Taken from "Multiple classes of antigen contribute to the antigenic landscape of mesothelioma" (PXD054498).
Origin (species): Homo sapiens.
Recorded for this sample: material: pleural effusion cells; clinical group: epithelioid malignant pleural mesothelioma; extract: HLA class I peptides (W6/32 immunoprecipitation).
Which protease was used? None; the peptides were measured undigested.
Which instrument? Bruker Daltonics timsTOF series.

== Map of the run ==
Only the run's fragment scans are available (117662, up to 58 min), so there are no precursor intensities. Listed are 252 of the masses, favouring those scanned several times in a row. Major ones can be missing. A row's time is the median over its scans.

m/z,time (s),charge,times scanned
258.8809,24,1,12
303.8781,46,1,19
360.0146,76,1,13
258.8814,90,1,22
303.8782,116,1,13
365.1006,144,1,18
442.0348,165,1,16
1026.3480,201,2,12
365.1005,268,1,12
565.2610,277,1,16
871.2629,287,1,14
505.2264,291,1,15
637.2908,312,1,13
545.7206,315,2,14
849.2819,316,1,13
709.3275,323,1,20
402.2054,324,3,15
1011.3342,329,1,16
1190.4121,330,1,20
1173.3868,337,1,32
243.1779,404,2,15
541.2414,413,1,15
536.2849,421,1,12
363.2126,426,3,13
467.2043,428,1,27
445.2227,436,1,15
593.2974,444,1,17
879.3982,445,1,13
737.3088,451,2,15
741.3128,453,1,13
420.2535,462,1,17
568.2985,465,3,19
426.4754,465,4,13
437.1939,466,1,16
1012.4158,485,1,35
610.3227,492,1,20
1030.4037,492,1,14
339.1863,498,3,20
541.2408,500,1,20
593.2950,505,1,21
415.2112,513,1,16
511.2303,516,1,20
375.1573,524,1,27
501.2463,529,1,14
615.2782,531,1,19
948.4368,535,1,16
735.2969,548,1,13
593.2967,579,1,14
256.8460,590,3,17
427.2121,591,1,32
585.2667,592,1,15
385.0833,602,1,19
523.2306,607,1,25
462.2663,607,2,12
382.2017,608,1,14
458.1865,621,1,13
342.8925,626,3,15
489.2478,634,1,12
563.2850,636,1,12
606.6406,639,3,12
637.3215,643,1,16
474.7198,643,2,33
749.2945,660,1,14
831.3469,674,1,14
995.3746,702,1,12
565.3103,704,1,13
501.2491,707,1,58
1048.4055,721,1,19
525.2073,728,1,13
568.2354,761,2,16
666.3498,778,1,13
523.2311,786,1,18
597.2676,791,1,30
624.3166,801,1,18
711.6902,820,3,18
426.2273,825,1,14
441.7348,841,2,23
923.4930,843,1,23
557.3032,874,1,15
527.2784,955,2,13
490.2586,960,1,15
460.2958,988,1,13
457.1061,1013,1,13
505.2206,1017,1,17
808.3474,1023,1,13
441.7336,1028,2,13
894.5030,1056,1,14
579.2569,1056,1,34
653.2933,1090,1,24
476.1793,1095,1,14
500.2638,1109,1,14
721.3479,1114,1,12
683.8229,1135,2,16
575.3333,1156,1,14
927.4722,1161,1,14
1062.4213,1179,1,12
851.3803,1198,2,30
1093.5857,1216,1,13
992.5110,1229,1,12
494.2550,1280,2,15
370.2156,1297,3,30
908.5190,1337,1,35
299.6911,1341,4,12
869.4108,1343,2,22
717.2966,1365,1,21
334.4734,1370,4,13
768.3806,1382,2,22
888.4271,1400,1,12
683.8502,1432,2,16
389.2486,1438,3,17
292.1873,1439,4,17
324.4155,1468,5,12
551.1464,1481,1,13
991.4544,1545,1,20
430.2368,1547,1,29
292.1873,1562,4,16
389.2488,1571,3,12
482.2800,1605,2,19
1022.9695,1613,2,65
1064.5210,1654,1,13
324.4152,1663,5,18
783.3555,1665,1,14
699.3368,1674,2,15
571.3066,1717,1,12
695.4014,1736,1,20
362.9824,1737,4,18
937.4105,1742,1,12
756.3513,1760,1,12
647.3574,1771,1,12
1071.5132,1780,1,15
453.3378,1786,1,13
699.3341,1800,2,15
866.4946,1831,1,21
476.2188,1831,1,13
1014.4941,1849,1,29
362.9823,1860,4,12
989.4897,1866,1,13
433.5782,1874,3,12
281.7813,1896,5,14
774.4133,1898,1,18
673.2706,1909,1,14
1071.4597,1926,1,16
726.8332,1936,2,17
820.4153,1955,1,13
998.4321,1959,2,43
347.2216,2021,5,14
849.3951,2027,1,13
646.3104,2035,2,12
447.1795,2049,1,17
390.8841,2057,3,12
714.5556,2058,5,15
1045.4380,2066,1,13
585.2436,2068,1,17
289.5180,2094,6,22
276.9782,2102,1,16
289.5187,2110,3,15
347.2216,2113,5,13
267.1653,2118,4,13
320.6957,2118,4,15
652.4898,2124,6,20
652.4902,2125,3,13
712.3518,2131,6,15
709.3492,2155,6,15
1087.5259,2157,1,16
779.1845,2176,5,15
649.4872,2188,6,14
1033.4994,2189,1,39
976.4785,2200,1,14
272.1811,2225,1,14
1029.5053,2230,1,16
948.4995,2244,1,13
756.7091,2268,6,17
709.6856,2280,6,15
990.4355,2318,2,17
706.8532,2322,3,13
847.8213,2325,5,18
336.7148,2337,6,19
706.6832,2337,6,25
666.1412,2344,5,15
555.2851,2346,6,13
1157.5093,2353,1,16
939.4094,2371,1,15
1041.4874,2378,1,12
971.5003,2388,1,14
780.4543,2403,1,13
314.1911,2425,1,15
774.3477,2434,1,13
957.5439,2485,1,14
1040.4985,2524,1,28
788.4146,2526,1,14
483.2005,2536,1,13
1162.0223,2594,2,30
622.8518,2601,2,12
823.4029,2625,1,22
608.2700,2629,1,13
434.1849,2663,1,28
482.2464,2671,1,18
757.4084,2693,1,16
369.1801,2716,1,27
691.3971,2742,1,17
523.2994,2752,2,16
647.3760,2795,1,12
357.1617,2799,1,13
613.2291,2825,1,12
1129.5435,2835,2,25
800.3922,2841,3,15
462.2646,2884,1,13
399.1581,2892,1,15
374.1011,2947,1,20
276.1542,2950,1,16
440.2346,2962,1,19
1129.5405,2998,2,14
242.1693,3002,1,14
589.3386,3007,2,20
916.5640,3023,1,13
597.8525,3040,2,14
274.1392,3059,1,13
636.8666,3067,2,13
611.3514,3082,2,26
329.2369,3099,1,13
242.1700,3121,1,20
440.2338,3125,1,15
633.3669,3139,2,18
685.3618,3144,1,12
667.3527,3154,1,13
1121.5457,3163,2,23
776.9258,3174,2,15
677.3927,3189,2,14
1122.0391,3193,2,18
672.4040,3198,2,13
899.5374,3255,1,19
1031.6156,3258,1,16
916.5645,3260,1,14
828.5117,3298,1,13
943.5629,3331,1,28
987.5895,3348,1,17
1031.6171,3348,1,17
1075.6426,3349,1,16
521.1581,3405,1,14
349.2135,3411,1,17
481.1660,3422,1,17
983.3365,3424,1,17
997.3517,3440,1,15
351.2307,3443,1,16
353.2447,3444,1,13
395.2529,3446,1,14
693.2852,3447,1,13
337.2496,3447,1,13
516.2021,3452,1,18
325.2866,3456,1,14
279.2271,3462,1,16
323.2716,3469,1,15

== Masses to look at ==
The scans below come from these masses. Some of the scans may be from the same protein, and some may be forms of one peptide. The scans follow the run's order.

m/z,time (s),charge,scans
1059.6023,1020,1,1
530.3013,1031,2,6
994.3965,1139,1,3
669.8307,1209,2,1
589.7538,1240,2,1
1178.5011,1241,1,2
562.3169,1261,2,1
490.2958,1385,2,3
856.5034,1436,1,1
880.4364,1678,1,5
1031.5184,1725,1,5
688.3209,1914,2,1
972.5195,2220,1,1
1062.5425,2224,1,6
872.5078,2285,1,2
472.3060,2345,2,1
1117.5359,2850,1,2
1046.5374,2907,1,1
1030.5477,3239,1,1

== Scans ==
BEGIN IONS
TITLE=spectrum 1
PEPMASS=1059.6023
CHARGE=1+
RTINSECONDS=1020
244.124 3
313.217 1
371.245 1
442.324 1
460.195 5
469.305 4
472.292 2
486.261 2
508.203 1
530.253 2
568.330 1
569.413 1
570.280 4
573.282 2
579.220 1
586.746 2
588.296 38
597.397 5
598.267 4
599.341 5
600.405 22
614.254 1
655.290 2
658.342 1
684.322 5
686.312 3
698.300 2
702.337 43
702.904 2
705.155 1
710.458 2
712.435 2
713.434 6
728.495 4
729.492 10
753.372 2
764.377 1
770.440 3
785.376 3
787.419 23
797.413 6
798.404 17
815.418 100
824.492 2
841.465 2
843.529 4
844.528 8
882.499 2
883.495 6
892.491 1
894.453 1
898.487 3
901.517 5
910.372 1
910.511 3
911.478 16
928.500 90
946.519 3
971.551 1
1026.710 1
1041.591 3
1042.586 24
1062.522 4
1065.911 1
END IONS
What each peak is:
| m/z | ion |
|---|---|
| 244.124 | internal-DK |
| 460.195 | b4 |
| 469.305 | internal-KNII |
| 486.261 | internal-DKKN |
| 570.280 | b5-H2O |
| 588.296 | b5 |
| 600.405 | y5 |
| 684.322 | b6-H2O |
| 702.337 | b6 |
| 728.495 | y6 |
| 787.419 | a7 |
| 797.413 | b7-H2O |
| 798.404 | b7-NH3 |
| 815.418 | b7 |
| 843.529 | y7 |
| 911.478 | b8-NH3 |
| 928.500 | b8 |
| 1041.591 | parent-H2O |
| 1042.586 | parent-NH3 |
First choice: SEDKKNIIL [0.99]
Protein: Cofilin-1 (CFL1, P23528)

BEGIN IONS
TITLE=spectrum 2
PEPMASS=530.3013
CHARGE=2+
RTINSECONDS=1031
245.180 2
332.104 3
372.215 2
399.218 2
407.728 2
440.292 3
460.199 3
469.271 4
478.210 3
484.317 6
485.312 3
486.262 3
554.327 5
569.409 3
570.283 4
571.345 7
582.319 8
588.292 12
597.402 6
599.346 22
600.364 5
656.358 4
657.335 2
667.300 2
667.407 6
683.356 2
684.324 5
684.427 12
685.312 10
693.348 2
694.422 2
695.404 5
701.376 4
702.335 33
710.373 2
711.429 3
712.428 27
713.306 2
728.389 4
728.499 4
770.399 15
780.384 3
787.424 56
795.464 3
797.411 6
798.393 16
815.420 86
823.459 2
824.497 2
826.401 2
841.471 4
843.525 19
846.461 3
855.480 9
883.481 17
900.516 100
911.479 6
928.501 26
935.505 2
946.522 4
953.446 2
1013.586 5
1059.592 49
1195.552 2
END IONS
The same neutral mass as scan 1, in a different charge state and at about the same time. The peaks in common include that scan's b4, b5, b6, b7, b8, y6 and y7.
What each peak is:
| m/z | ion |
|---|---|
| 245.180 | y2 |
| 332.104 | b3 |
| 372.215 | internal-DKK |
| 460.199 | b4 |
| 484.317 | internal-KKNI |
| 485.312 | internal-KKNI iso1 |
| 486.262 | internal-DKKN |
| 570.283 | b5-H2O |
| 588.292 | b5 |
| 684.324 | b6-H2O |
| 685.312 | b6-NH3 |
| 702.335 | b6 |
| 728.499 | y6 |
| 787.424 | a7 |
| 797.411 | b7-H2O |
| 798.393 | b7-NH3 |
| 815.420 | b7 |
| 843.525 | y7 |
| 900.516 | a8 |
| 911.479 | b8-NH3 |
| 928.501 | b8 |
| 1059.592 | parent |
First choice: SEDKKNIIL [0.99]
Protein: Cofilin-1 (CFL1, P23528)

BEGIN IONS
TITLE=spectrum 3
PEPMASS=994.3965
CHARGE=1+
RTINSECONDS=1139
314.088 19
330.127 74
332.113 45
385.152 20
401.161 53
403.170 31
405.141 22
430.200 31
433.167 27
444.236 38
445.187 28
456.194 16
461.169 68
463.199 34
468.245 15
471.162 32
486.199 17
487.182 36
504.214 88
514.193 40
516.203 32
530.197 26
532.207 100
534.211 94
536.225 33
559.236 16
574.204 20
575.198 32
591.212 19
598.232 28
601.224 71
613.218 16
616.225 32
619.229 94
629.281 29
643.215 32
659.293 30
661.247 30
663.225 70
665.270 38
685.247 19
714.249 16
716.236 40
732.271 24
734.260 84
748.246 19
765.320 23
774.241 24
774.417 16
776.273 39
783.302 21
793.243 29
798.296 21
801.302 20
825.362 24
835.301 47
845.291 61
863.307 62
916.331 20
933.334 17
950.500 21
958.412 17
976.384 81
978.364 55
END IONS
What each peak is:
| m/z | ion |
|---|---|
| 330.127 | b3 |
| 405.141 | internal-MASD |
| 433.167 | a4 |
| 445.187 | y4-H2O |
| 461.169 | b4 |
| 463.199 | y4 |
| 504.214 | a5 |
| 514.193 | b5-H2O |
| 532.207 | b5 |
| 601.224 | b6-H2O |
| 619.229 | b6 |
| 665.270 | y6 |
| 716.236 | b7-H2O |
| 734.260 | b7 |
| 835.301 | a8 |
| 845.291 | b8-H2O |
| 863.307 | b8 |
| 976.384 | parent-H2O |
First choice: AEEMASDEL [0.99]
Protein: Transcription elongation factor A protein 3 (TCEA3, O75764) (or a close relative)

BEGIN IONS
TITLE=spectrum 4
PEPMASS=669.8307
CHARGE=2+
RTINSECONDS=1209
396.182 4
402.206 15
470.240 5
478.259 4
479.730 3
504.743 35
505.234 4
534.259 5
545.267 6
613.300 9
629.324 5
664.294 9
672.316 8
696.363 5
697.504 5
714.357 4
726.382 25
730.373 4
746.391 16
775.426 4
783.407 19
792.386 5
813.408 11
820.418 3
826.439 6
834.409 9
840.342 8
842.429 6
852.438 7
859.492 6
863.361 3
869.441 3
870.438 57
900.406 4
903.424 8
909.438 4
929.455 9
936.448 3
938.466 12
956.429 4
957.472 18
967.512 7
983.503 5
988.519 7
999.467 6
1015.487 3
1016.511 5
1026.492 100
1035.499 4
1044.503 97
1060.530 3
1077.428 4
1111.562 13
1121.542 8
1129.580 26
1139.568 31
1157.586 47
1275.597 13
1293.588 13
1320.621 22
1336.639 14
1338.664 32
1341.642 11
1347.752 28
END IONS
What each peak is:
| m/z | ion |
|---|---|
| 402.206 | b4 |
| 470.240 | b11-H2O 2+ |
| 613.300 | b7 |
| 726.382 | b8 |
| 783.407 | b9 |
| 852.438 | b10-H2O |
| 870.438 | b10 |
| 957.472 | b11 |
| 1016.511 | a12 |
| 1026.492 | b12-H2O |
| 1044.503 | b12 |
| 1129.580 | a13 |
| 1139.568 | b13-H2O |
| 1157.586 | b13 |
| 1338.664 | parent |
First choice: SSARPGGLGSSSLY [0.90]

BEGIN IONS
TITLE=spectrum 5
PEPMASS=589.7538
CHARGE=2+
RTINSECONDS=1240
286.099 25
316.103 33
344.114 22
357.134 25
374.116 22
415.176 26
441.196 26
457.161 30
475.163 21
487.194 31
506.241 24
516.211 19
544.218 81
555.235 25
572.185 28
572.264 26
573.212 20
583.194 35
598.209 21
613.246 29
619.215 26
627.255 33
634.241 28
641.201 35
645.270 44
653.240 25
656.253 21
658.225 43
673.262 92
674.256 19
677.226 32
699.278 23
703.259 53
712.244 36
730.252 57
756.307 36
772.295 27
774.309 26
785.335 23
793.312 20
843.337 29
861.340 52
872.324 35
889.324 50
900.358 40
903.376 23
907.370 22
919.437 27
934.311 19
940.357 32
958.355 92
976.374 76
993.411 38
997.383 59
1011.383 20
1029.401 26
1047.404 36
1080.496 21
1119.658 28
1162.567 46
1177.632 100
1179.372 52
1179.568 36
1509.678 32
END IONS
What each peak is:
| m/z | ion |
|---|---|
| 374.116 | internal-DEE |
| 415.176 | b4 |
| 475.163 | internal-DEET |
| 487.194 | internal-EIDE |
| 506.241 | y5 |
| 544.218 | b5 |
| 645.270 | a6 |
| 673.262 | b6 |
| 674.256 | b6 iso1 |
| 756.307 | b7-H2O |
| 774.309 | b7 |
| 861.340 | y8-H2O |
| 889.324 | b8 |
| 958.355 | b9-H2O |
| 976.374 | b9 |
| 1029.401 | b10-H2O |
| 1047.404 | b10 |
First choice: GEIDEETDSAL [0.99]
Protein: U6 snRNA-associated Sm-like protein LSm8 (LSM8, O95777)

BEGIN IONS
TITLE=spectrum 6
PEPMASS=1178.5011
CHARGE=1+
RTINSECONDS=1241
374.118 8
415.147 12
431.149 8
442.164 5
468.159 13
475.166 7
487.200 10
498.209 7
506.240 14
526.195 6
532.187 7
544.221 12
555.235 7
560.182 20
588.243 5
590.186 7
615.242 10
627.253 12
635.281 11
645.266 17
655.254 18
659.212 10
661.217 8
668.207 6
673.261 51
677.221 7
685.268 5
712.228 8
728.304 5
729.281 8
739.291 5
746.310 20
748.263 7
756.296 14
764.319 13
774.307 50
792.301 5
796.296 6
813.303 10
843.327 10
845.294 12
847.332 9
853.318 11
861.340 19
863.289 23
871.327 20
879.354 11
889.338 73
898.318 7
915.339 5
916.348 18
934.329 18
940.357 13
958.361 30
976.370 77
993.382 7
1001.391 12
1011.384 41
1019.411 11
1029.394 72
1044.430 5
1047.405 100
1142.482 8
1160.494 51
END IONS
The same neutral mass as scan 5, in a different charge state and at about the same time. Recurring here: scan 5's b5, b6, b7, b8, b9, b10 and y5.
What each peak is:
| m/z | ion |
|---|---|
| 374.118 | internal-DEE |
| 475.166 | internal-DEET |
| 487.200 | internal-EIDE |
| 506.240 | y5 |
| 544.221 | b5 |
| 635.281 | y6 |
| 645.266 | a6 |
| 655.254 | b6-H2O |
| 673.261 | b6 |
| 746.310 | y7-H2O |
| 756.296 | b7-H2O |
| 764.319 | y7 |
| 774.307 | b7 |
| 861.340 | y8-H2O |
| 871.327 | b8-H2O |
| 879.354 | y8 |
| 889.338 | b8 |
| 958.361 | b9-H2O |
| 976.370 | b9 |
| 1019.411 | a10 |
| 1029.394 | b10-H2O |
| 1047.405 | b10 |
| 1160.494 | parent-H2O |
First choice: GEIDEETDSAL [0.99]
Protein: U6 snRNA-associated Sm-like protein LSm8 (LSM8, O95777)

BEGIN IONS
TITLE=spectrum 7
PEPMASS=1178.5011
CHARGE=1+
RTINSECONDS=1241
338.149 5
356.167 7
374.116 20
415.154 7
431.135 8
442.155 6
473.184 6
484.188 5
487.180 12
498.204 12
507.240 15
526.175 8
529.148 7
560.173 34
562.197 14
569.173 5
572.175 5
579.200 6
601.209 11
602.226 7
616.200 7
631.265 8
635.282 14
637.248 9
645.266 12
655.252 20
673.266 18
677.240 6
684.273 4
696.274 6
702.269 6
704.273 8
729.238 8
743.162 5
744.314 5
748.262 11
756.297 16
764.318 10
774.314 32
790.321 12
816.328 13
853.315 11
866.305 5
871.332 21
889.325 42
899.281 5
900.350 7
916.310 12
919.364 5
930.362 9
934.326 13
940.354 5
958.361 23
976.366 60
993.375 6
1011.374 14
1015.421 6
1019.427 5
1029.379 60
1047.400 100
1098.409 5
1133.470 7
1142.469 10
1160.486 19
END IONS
Same precursor as scan 6 and at about the same time. Recurring here: scan 6's b6, b7, b8, b9, b10, y6 and y7.
What each peak is:
| m/z | ion |
|---|---|
| 374.116 | internal-DEE |
| 635.282 | y6 |
| 645.266 | a6 |
| 655.252 | b6-H2O |
| 673.266 | b6 |
| 756.297 | b7-H2O |
| 764.318 | y7 |
| 774.314 | b7 |
| 871.332 | b8-H2O |
| 889.325 | b8 |
| 958.361 | b9-H2O |
| 976.366 | b9 |
| 1029.379 | b10-H2O |
| 1047.400 | b10 |
| 1160.486 | parent-H2O |
First choice: GEIDEETDSAL [0.99]
Protein: U6 snRNA-associated Sm-like protein LSm8 (LSM8, O95777)

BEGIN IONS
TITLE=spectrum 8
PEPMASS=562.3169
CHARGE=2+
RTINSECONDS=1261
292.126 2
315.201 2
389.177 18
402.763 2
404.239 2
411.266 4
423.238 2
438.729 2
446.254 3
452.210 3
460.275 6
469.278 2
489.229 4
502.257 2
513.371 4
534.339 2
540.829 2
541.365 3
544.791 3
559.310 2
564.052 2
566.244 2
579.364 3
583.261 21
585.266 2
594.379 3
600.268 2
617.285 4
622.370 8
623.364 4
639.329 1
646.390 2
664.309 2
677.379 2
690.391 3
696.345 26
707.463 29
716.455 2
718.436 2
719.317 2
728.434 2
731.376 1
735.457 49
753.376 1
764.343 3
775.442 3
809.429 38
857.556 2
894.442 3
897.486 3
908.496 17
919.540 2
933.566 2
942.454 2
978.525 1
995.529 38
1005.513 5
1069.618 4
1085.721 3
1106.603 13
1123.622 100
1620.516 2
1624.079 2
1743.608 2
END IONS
What each peak is:
| m/z | ion |
|---|---|
| 315.201 | b3 |
| 513.371 | a5 |
| 541.365 | b5 |
| 583.261 | y5 |
| 696.345 | y6 |
| 809.429 | y7 |
| 908.496 | y8 |
| 995.529 | y9 |
| 1123.622 | parent |
First choice: KSVLIMGRGY [0.99]
Protein: Glutamine--fructose-6-phosphate aminotransferase [isomerizing] 1 (GFPT1, Q06210)

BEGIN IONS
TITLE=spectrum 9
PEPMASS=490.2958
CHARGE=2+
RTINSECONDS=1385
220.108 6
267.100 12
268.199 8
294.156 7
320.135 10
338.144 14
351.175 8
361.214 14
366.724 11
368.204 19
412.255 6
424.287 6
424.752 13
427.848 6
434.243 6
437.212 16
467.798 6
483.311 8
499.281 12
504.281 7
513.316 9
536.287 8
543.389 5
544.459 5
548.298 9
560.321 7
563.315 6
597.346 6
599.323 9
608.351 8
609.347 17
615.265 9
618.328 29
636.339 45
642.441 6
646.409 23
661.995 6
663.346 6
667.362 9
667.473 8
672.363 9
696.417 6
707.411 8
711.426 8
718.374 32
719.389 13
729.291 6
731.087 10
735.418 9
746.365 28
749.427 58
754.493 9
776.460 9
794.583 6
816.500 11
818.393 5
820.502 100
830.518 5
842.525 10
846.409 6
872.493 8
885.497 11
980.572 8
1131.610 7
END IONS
What each peak is:
| m/z | ion |
|---|---|
| 267.100 | b2 |
| 320.135 | b3-H2O |
| 338.144 | b3 |
| 424.752 | b8 2+ |
| 437.212 | b4 |
| 543.389 | y5 |
| 548.298 | b5-NH3 |
| 608.351 | a6 |
| 618.328 | b6-H2O |
| 636.339 | b6 |
| 642.441 | y6 |
| 749.427 | b7 |
| 842.525 | y8 |
First choice: HEAVKAIVL [0.99]
Protein: Probable phospholipid-transporting ATPase IIB (ATP9B, O43861)

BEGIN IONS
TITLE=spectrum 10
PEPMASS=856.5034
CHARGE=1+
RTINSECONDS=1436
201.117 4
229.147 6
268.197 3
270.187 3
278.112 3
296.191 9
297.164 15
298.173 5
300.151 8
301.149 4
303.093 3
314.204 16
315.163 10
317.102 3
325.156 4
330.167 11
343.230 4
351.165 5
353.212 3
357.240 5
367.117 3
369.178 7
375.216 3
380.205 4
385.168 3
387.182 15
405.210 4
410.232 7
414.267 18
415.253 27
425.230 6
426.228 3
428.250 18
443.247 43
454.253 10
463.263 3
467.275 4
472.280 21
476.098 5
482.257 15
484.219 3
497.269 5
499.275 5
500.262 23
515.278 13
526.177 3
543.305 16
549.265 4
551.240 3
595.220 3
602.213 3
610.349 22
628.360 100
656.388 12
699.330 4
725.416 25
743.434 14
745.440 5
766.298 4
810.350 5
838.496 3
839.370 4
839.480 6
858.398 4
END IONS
What each peak is:
| m/z | ion |
|---|---|
| 201.117 | b2 |
| 229.147 | y2 |
| 300.151 | internal-LEG |
| 314.204 | b3 |
| 315.163 | internal-EGK |
| 330.167 | internal-SLE |
| 357.240 | y3 |
| 387.182 | internal-SLEG |
| 414.267 | y4 |
| 415.253 | a4 |
| 425.230 | b4-H2O |
| 426.228 | b4-H2O iso1 |
| 428.250 | internal-LEGK |
| 443.247 | b4 |
| 482.257 | b5-H2O |
| 500.262 | b5 |
| 543.305 | y5 |
| 610.349 | b6-H2O |
| 628.360 | b6 |
| 656.388 | y6 |
| 725.416 | b7 |
| 743.434 | y7 |
| 838.496 | parent-H2O |
| 839.480 | parent-NH3 |
First choice: ISLEGKPL [0.80]; or LSLEGKPL [0.15]
Protein: Cofilin-1 (CFL1, P23528) (or a close relative)

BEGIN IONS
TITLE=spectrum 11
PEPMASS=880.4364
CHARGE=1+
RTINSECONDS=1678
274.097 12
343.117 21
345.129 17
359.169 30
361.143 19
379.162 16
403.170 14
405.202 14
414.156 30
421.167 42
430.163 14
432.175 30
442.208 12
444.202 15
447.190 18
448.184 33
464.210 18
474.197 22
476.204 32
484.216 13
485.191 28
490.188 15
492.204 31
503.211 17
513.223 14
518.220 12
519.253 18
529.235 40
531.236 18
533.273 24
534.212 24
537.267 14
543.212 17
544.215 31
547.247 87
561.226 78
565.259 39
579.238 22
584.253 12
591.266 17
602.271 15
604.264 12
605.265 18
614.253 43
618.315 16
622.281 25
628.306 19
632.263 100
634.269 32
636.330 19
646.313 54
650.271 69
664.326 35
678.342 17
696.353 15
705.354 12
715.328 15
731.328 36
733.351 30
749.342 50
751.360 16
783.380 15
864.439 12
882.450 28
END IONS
What each peak is:
| m/z | ion |
|---|---|
| 274.097 | internal-ASD |
| 421.167 | b4 |
| 464.210 | a5 |
| 474.197 | b5-H2O |
| 492.204 | b5 |
| 561.226 | b6-H2O |
| 579.238 | b6 |
| 622.281 | a7 |
| 632.263 | b7-H2O |
| 650.271 | b7 |
| 731.328 | b8-H2O |
| 749.342 | b8 |
First choice: FASDASAVI [0.95]
Protein: Glutamine--fructose-6-phosphate aminotransferase [isomerizing] 1 (GFPT1, Q06210)

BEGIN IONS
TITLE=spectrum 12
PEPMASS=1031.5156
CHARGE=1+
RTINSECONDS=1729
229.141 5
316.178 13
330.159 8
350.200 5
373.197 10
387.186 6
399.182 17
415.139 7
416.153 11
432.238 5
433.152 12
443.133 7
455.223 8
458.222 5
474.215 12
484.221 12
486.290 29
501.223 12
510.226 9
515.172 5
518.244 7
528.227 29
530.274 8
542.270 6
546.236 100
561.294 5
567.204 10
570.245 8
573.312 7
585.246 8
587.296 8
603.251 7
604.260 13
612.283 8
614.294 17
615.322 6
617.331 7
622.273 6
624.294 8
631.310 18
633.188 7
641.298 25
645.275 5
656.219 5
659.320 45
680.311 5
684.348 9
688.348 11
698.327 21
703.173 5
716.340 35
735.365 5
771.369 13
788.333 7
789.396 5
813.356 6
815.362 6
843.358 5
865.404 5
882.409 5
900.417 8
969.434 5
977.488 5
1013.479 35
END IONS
What each peak is:
| m/z | ion |
|---|---|
| 316.178 | y3 |
| 330.159 | b3 |
| 373.197 | y4 |
| 387.186 | internal-SEIG |
| 433.152 | internal-ESSE |
| 486.290 | y5 |
| 518.244 | a5 |
| 528.227 | b5-H2O |
| 546.236 | b5 |
| 615.322 | y6 |
| 641.298 | b6-H2O |
| 659.320 | b6 |
| 684.348 | y7-H2O |
| 688.348 | a7 |
| 698.327 | b7-H2O |
| 716.340 | b7 |
| 771.369 | y8-H2O |
| 789.396 | y8 |
| 882.409 | b9-H2O |
| 900.417 | b9 |
| 1013.479 | parent-H2O |
First choice: IESSEIGPSL [0.99]
Protein: Renalase (RNLS, Q5VYX0)

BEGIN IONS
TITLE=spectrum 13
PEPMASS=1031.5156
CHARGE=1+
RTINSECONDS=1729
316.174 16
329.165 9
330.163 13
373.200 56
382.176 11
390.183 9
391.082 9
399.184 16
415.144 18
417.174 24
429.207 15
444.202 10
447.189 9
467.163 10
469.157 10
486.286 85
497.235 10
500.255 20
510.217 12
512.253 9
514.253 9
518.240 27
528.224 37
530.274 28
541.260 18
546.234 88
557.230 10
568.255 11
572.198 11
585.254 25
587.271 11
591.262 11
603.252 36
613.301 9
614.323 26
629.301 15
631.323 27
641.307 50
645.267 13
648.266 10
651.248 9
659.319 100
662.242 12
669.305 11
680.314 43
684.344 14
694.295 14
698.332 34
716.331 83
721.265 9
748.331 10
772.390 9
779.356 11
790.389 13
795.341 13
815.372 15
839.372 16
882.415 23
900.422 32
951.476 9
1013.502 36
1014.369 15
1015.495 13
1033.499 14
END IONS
The same precursor as scan 12 and at about the same time. The peaks in common include that scan's b3, b5, b6, b7, b9, y4 and y5.
What each peak is:
| m/z | ion |
|---|---|
| 330.163 | b3 |
| 373.200 | y4 |
| 486.286 | y5 |
| 518.240 | a5 |
| 528.224 | b5-H2O |
| 546.234 | b5 |
| 631.323 | a6 |
| 641.307 | b6-H2O |
| 659.319 | b6 |
| 684.344 | y7-H2O |
| 698.332 | b7-H2O |
| 716.331 | b7 |
| 882.415 | b9-H2O |
| 900.422 | b9 |
| 1013.502 | parent-H2O |
First choice: IESSEIGPSL [0.99]
Protein: Renalase (RNLS, Q5VYX0)

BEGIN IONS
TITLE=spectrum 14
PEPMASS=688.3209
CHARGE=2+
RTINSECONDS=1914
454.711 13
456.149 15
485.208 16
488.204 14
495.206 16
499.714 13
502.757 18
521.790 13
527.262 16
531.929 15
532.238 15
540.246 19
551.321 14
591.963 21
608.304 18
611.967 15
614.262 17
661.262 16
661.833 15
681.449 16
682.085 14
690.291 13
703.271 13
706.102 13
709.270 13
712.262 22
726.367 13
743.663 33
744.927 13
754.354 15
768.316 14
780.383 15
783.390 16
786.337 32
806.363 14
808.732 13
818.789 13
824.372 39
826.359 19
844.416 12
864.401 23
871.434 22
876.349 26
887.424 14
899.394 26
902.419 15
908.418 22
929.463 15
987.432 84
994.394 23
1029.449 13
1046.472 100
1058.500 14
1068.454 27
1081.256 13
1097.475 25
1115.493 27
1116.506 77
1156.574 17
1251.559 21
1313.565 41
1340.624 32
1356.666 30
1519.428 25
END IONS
What each peak is:
| m/z | ion |
|---|---|
| 485.208 | b8-H2O 2+ |
| 614.262 | b10-NH3 2+ |
| 806.363 | b7-H2O |
| 824.372 | b7 |
| 899.394 | y7-H2O |
| 987.432 | b8 |
| 1029.449 | y8-NH3 |
| 1046.472 | y8 |
| 1097.475 | b9-H2O |
| 1115.493 | b9 |
First choice: SEIEDHIYQEL [0.90]
Protein: Transcription elongation factor A protein 3 (TCEA3, O75764)

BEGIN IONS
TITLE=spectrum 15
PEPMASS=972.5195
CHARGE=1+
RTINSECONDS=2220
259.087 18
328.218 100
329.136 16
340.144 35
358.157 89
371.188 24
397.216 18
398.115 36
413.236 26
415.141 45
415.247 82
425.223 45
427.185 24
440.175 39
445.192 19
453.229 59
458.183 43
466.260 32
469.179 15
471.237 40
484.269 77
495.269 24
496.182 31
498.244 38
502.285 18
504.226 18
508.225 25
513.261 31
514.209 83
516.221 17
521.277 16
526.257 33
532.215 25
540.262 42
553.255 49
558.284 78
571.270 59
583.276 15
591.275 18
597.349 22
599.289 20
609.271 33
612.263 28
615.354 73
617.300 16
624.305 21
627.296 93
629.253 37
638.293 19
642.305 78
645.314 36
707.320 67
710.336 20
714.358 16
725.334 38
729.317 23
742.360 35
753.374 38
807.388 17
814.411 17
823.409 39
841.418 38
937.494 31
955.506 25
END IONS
What each peak is:
| m/z | ion |
|---|---|
| 259.087 | b2 |
| 328.218 | y3 |
| 358.157 | b3 |
| 371.188 | internal-SSPV |
| 415.247 | y4 |
| 453.229 | b4-H2O |
| 471.237 | b4 |
| 484.269 | y5-H2O |
| 502.285 | y5 |
| 540.262 | b5-H2O |
| 558.284 | b5 |
| 597.349 | y6-H2O |
| 615.354 | y6 |
| 617.300 | a6 |
| 627.296 | b6-H2O |
| 645.314 | b6 |
| 714.358 | a7 |
| 742.360 | b7 |
| 823.409 | b8-H2O |
| 841.418 | b8 |
| 955.506 | parent-NH3 |
First choice: EEVISSPVL [0.99]
Protein: Bridge-like lipid transfer protein family member 1 (BLTP1, Q2LD37)

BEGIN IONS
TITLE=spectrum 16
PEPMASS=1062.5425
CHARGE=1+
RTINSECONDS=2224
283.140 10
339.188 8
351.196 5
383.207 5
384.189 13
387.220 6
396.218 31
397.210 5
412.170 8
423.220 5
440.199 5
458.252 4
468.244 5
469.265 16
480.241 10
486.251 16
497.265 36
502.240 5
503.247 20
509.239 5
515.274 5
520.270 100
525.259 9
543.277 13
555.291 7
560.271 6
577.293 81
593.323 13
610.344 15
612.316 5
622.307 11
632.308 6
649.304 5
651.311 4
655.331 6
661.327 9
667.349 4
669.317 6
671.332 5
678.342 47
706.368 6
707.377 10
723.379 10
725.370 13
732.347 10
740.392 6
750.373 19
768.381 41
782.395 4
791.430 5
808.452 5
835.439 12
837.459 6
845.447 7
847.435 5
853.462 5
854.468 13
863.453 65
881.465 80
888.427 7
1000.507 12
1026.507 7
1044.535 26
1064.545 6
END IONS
What each peak is:
| m/z | ion |
|---|---|
| 283.140 | internal-GPQ |
| 384.189 | internal-TGPQ |
| 396.218 | internal-GPQL |
| 423.220 | y3 |
| 458.252 | a5 |
| 468.244 | b5-H2O |
| 486.251 | b5 |
| 515.274 | a6 |
| 520.270 | y4 |
| 525.259 | b6-H2O |
| 543.277 | b6 |
| 560.271 | y5-NH3 |
| 577.293 | y5 |
| 678.342 | y6 |
| 740.392 | a8 |
| 750.373 | b8-H2O |
| 768.381 | b8 |
| 791.430 | y7 |
| 853.462 | a9 |
| 863.453 | b9-H2O |
| 881.465 | b9 |
| 1044.535 | parent-H2O |
First choice: GVDLTGPQLY [0.99]
Protein: Proteasome subunit beta type-10 (PSMB10, P40306)

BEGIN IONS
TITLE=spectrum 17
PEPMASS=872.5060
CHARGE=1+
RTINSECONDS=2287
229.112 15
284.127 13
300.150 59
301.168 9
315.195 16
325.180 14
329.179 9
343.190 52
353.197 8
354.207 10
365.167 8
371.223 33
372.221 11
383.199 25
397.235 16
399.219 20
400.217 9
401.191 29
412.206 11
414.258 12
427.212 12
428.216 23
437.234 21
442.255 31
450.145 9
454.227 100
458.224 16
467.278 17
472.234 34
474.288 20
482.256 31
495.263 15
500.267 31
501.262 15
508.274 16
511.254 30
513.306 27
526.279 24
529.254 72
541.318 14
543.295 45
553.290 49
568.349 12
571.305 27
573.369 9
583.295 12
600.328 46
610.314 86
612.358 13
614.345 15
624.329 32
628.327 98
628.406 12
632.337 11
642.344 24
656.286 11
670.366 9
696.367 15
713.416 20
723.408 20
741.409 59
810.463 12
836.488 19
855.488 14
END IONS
What each peak is:
| m/z | ion |
|---|---|
| 229.112 | b2 |
| 300.150 | b3 |
| 329.179 | internal-VTAG |
| 343.190 | internal-AVTA |
| 371.223 | a4 |
| 372.221 | a4 iso1 |
| 399.219 | b4 |
| 400.217 | b4 iso1 |
| 474.288 | y5 |
| 482.256 | b5-H2O |
| 500.267 | b5 |
| 501.262 | b5 iso1 |
| 553.290 | b6-H2O |
| 571.305 | b6 |
| 600.328 | a7 |
| 610.314 | b7-H2O |
| 628.327 | b7 |
| 713.416 | a8 |
| 723.408 | b8-H2O |
| 741.409 | b8 |
| 855.488 | parent-NH3 |
First choice: VEAVTAGIL [0.98]
Protein: Proteasome subunit beta type-10 (PSMB10, P40306)

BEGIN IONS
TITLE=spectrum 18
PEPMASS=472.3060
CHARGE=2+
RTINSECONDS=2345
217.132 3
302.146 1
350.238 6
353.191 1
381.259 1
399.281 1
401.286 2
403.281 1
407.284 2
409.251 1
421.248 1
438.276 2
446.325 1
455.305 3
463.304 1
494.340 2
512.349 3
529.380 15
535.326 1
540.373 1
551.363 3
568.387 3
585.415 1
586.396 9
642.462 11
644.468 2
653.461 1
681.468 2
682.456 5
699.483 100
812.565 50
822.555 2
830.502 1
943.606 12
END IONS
What each peak is:
| m/z | ion |
|---|---|
| 217.132 | a2 |
| 302.146 | internal-MLG |
| 350.238 | y6 2+ |
| 399.281 | y3-NH3 |
| 455.305 | internal-GLKR |
| 463.304 | parent-H2O 2+ |
| 512.349 | y4-NH3 |
| 529.380 | y4 |
| 586.396 | y5 |
| 682.456 | y6-NH3 |
| 699.483 | y6 |
| 830.502 | y7 |
| 943.606 | parent |
First choice: IMLGLKRL [0.95]
Protein: Glutamine--fructose-6-phosphate aminotransferase [isomerizing] 1 (GFPT1, Q06210)

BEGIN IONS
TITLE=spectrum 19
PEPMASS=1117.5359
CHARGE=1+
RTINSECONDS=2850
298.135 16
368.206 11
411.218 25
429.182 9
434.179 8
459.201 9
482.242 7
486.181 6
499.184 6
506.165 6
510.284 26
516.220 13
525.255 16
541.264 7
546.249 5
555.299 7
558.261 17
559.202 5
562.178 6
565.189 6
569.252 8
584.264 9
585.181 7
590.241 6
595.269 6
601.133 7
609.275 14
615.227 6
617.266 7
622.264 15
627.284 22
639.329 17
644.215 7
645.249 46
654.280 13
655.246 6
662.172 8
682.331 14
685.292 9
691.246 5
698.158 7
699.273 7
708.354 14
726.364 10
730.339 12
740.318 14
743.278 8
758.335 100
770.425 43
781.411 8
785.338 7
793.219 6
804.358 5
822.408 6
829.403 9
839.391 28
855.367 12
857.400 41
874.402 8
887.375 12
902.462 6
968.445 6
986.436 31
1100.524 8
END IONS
What each peak is:
| m/z | ion |
|---|---|
| 298.135 | internal-PAE |
| 411.218 | internal-PAEI |
| 429.182 | internal-EMPA |
| 510.284 | internal-PAEIV |
| 639.329 | internal-PAEIVE |
| 645.249 | b6 |
| 730.339 | a7 |
| 740.318 | b7-H2O |
| 758.335 | b7 |
| 770.425 | y7 |
| 829.403 | a8 |
| 839.391 | b8-H2O |
| 857.400 | b8 |
| 968.445 | b9-H2O |
| 986.436 | b9 |
| 1100.524 | parent-NH3 |
First choice: SEMPAEIVEL [0.99]
Protein: Transcriptional repressor protein YY1 (YY1, P25490)

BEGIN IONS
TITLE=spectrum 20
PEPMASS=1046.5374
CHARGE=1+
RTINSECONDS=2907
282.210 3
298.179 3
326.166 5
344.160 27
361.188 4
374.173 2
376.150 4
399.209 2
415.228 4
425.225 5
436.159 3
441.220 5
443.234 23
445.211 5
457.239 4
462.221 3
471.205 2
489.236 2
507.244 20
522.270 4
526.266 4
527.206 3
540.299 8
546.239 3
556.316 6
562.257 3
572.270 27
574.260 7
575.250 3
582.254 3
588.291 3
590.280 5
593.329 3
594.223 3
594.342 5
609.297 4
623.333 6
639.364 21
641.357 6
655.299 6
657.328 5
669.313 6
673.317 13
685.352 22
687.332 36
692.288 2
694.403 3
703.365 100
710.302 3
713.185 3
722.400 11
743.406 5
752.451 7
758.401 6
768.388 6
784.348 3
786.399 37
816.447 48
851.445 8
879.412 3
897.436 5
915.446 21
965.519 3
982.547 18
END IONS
What each peak is:
| m/z | ion |
|---|---|
| 344.160 | internal-PVM[Oxidation] |
| 376.150 | internal-M[Oxidation]VE |
| 443.234 | internal-PVM[Oxidation]V |
| 457.239 | internal-LPVM[Oxidation] |
| 489.236 | y4-H2O |
| 507.244 | y4 |
| 540.299 | b5 |
| 572.270 | internal-PVM[Oxidation]VE |
| 623.333 | b6-CH4SO |
| 639.364 | y6-CH4SO |
| 685.352 | y6-H2O |
| 687.332 | b6 |
| 703.365 | y6 |
| 722.400 | b7-CH4SO |
| 752.451 | y7-CH4SO |
| 758.401 | a7 |
| 768.388 | b7-H2O |
| 786.399 | b7 |
| 816.447 | y7 |
| 851.445 | b8-CH4SO |
| 897.436 | b8-H2O |
| 915.446 | b8 |
| 982.547 | parent-CH4SO |
First choice: TELPVM[Oxidation]VEL [0.99]
Protein: Glutamine--fructose-6-phosphate aminotransferase [isomerizing] 1 (GFPT1, Q06210) (or a close relative)

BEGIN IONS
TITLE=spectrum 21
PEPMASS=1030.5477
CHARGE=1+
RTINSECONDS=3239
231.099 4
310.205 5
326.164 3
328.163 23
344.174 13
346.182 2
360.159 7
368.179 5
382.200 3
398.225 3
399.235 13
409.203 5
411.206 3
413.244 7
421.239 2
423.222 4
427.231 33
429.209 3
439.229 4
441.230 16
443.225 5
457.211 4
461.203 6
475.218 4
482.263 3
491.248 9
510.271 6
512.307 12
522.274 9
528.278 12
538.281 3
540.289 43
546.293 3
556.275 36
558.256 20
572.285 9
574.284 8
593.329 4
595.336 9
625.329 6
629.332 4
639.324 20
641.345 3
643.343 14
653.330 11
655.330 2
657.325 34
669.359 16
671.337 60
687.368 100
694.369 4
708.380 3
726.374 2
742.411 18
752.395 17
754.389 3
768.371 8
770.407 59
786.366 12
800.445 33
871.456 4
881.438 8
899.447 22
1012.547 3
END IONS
Relative to scan 20, this peptide measures about 15.99 Da lighter. The peaks in common include scan 20's b5. Shifted by that mass: that scan's b6 to 671.337, b7 to 770.407, b8 to 899.447, y4 to 491.248, y6 to 687.368.
What each peak is:
| m/z | ion |
|---|---|
| 231.099 | b2 |
| 310.205 | internal-LPV |
| 328.163 | internal-PVM |
| 344.174 | b3 |
| 360.159 | internal-MVE |
| 423.222 | b4-H2O |
| 427.231 | internal-PVMV |
| 441.230 | b4 |
| 491.248 | y4 |
| 512.307 | a5 |
| 540.289 | b5 |
| 556.275 | internal-PVMVE |
| 643.343 | a6 |
| 653.330 | b6-H2O |
| 669.359 | y6-H2O |
| 671.337 | b6 |
| 687.368 | y6 |
| 742.411 | a7 |
| 752.395 | b7-H2O |
| 770.407 | b7 |
| 800.445 | y7 |
| 871.456 | a8 |
| 881.438 | b8-H2O |
| 899.447 | b8 |
First choice: TELPVMVEL [0.99]
Protein: Glutamine--fructose-6-phosphate aminotransferase [isomerizing] 1 (GFPT1, Q06210) (or a close relative)

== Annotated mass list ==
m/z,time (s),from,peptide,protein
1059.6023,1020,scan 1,SEDKKNIIL,CFL1
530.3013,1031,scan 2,SEDKKNIIL,CFL1
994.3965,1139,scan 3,AEEMASDEL,TCEA3 (or a close relative)
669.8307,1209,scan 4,SSARPGGLGSSSLY,-
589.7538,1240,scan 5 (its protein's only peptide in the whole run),GEIDEETDSAL,LSM8 (rests on one peptide)
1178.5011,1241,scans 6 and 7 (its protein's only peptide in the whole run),GEIDEETDSAL,LSM8 (rests on one peptide)
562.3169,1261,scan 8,KSVLIMGRGY,GFPT1
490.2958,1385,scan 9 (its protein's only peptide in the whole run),HEAVKAIVL,ATP9B (rests on one peptide)
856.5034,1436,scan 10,ISLEGKPL (I or L uncertain),CFL1 (or a close relative)
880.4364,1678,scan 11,FASDASAVI,GFPT1
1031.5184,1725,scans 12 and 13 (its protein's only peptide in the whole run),IESSEIGPSL,RNLS (rests on one peptide)
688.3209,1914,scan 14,SEIEDHIYQEL,TCEA3
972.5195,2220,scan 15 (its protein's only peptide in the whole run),EEVISSPVL,BLTP1 (rests on one peptide)
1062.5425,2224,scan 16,GVDLTGPQLY,PSMB10
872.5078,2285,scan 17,VEAVTAGIL,PSMB10
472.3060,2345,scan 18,IMLGLKRL,GFPT1
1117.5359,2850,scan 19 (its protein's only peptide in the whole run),SEMPAEIVEL,YY1 (rests on one peptide)
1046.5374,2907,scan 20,TELPVM[Oxidation]VEL,GFPT1 (or a close relative)
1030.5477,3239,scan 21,TELPVMVEL,GFPT1 (or a close relative)

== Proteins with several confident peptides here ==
- Scans 1, 2 and 10: 2 peptides of Cofilin-1 (CFL1, P23528). These scans cover residues 41-49 and 159-166 of its 166 residues. 1 of the peptides could also come from a close relative.
- Scans 3 and 14: 2 peptides of Transcription elongation factor A protein 3 (TCEA3, O75764). These scans cover residues 217-227 and 272-280 of its 348 residues. 1 of the peptides could also come from a close relative.
- Scans 8, 11, 18, 20 and 21: 4 peptides of Glutamine--fructose-6-phosphate aminotransferase [isomerizing] 1 (GFPT1, Q06210). These scans cover residues 277-285, 410-418, 524-531 and 556-565 of its 699 residues. 1 of the peptides could also come from a close relative.
- Scans 16 and 17: 2 peptides of Proteasome subunit beta type-10 (PSMB10, P40306). These scans cover residues 141-150 and 195-203 of its 273 residues.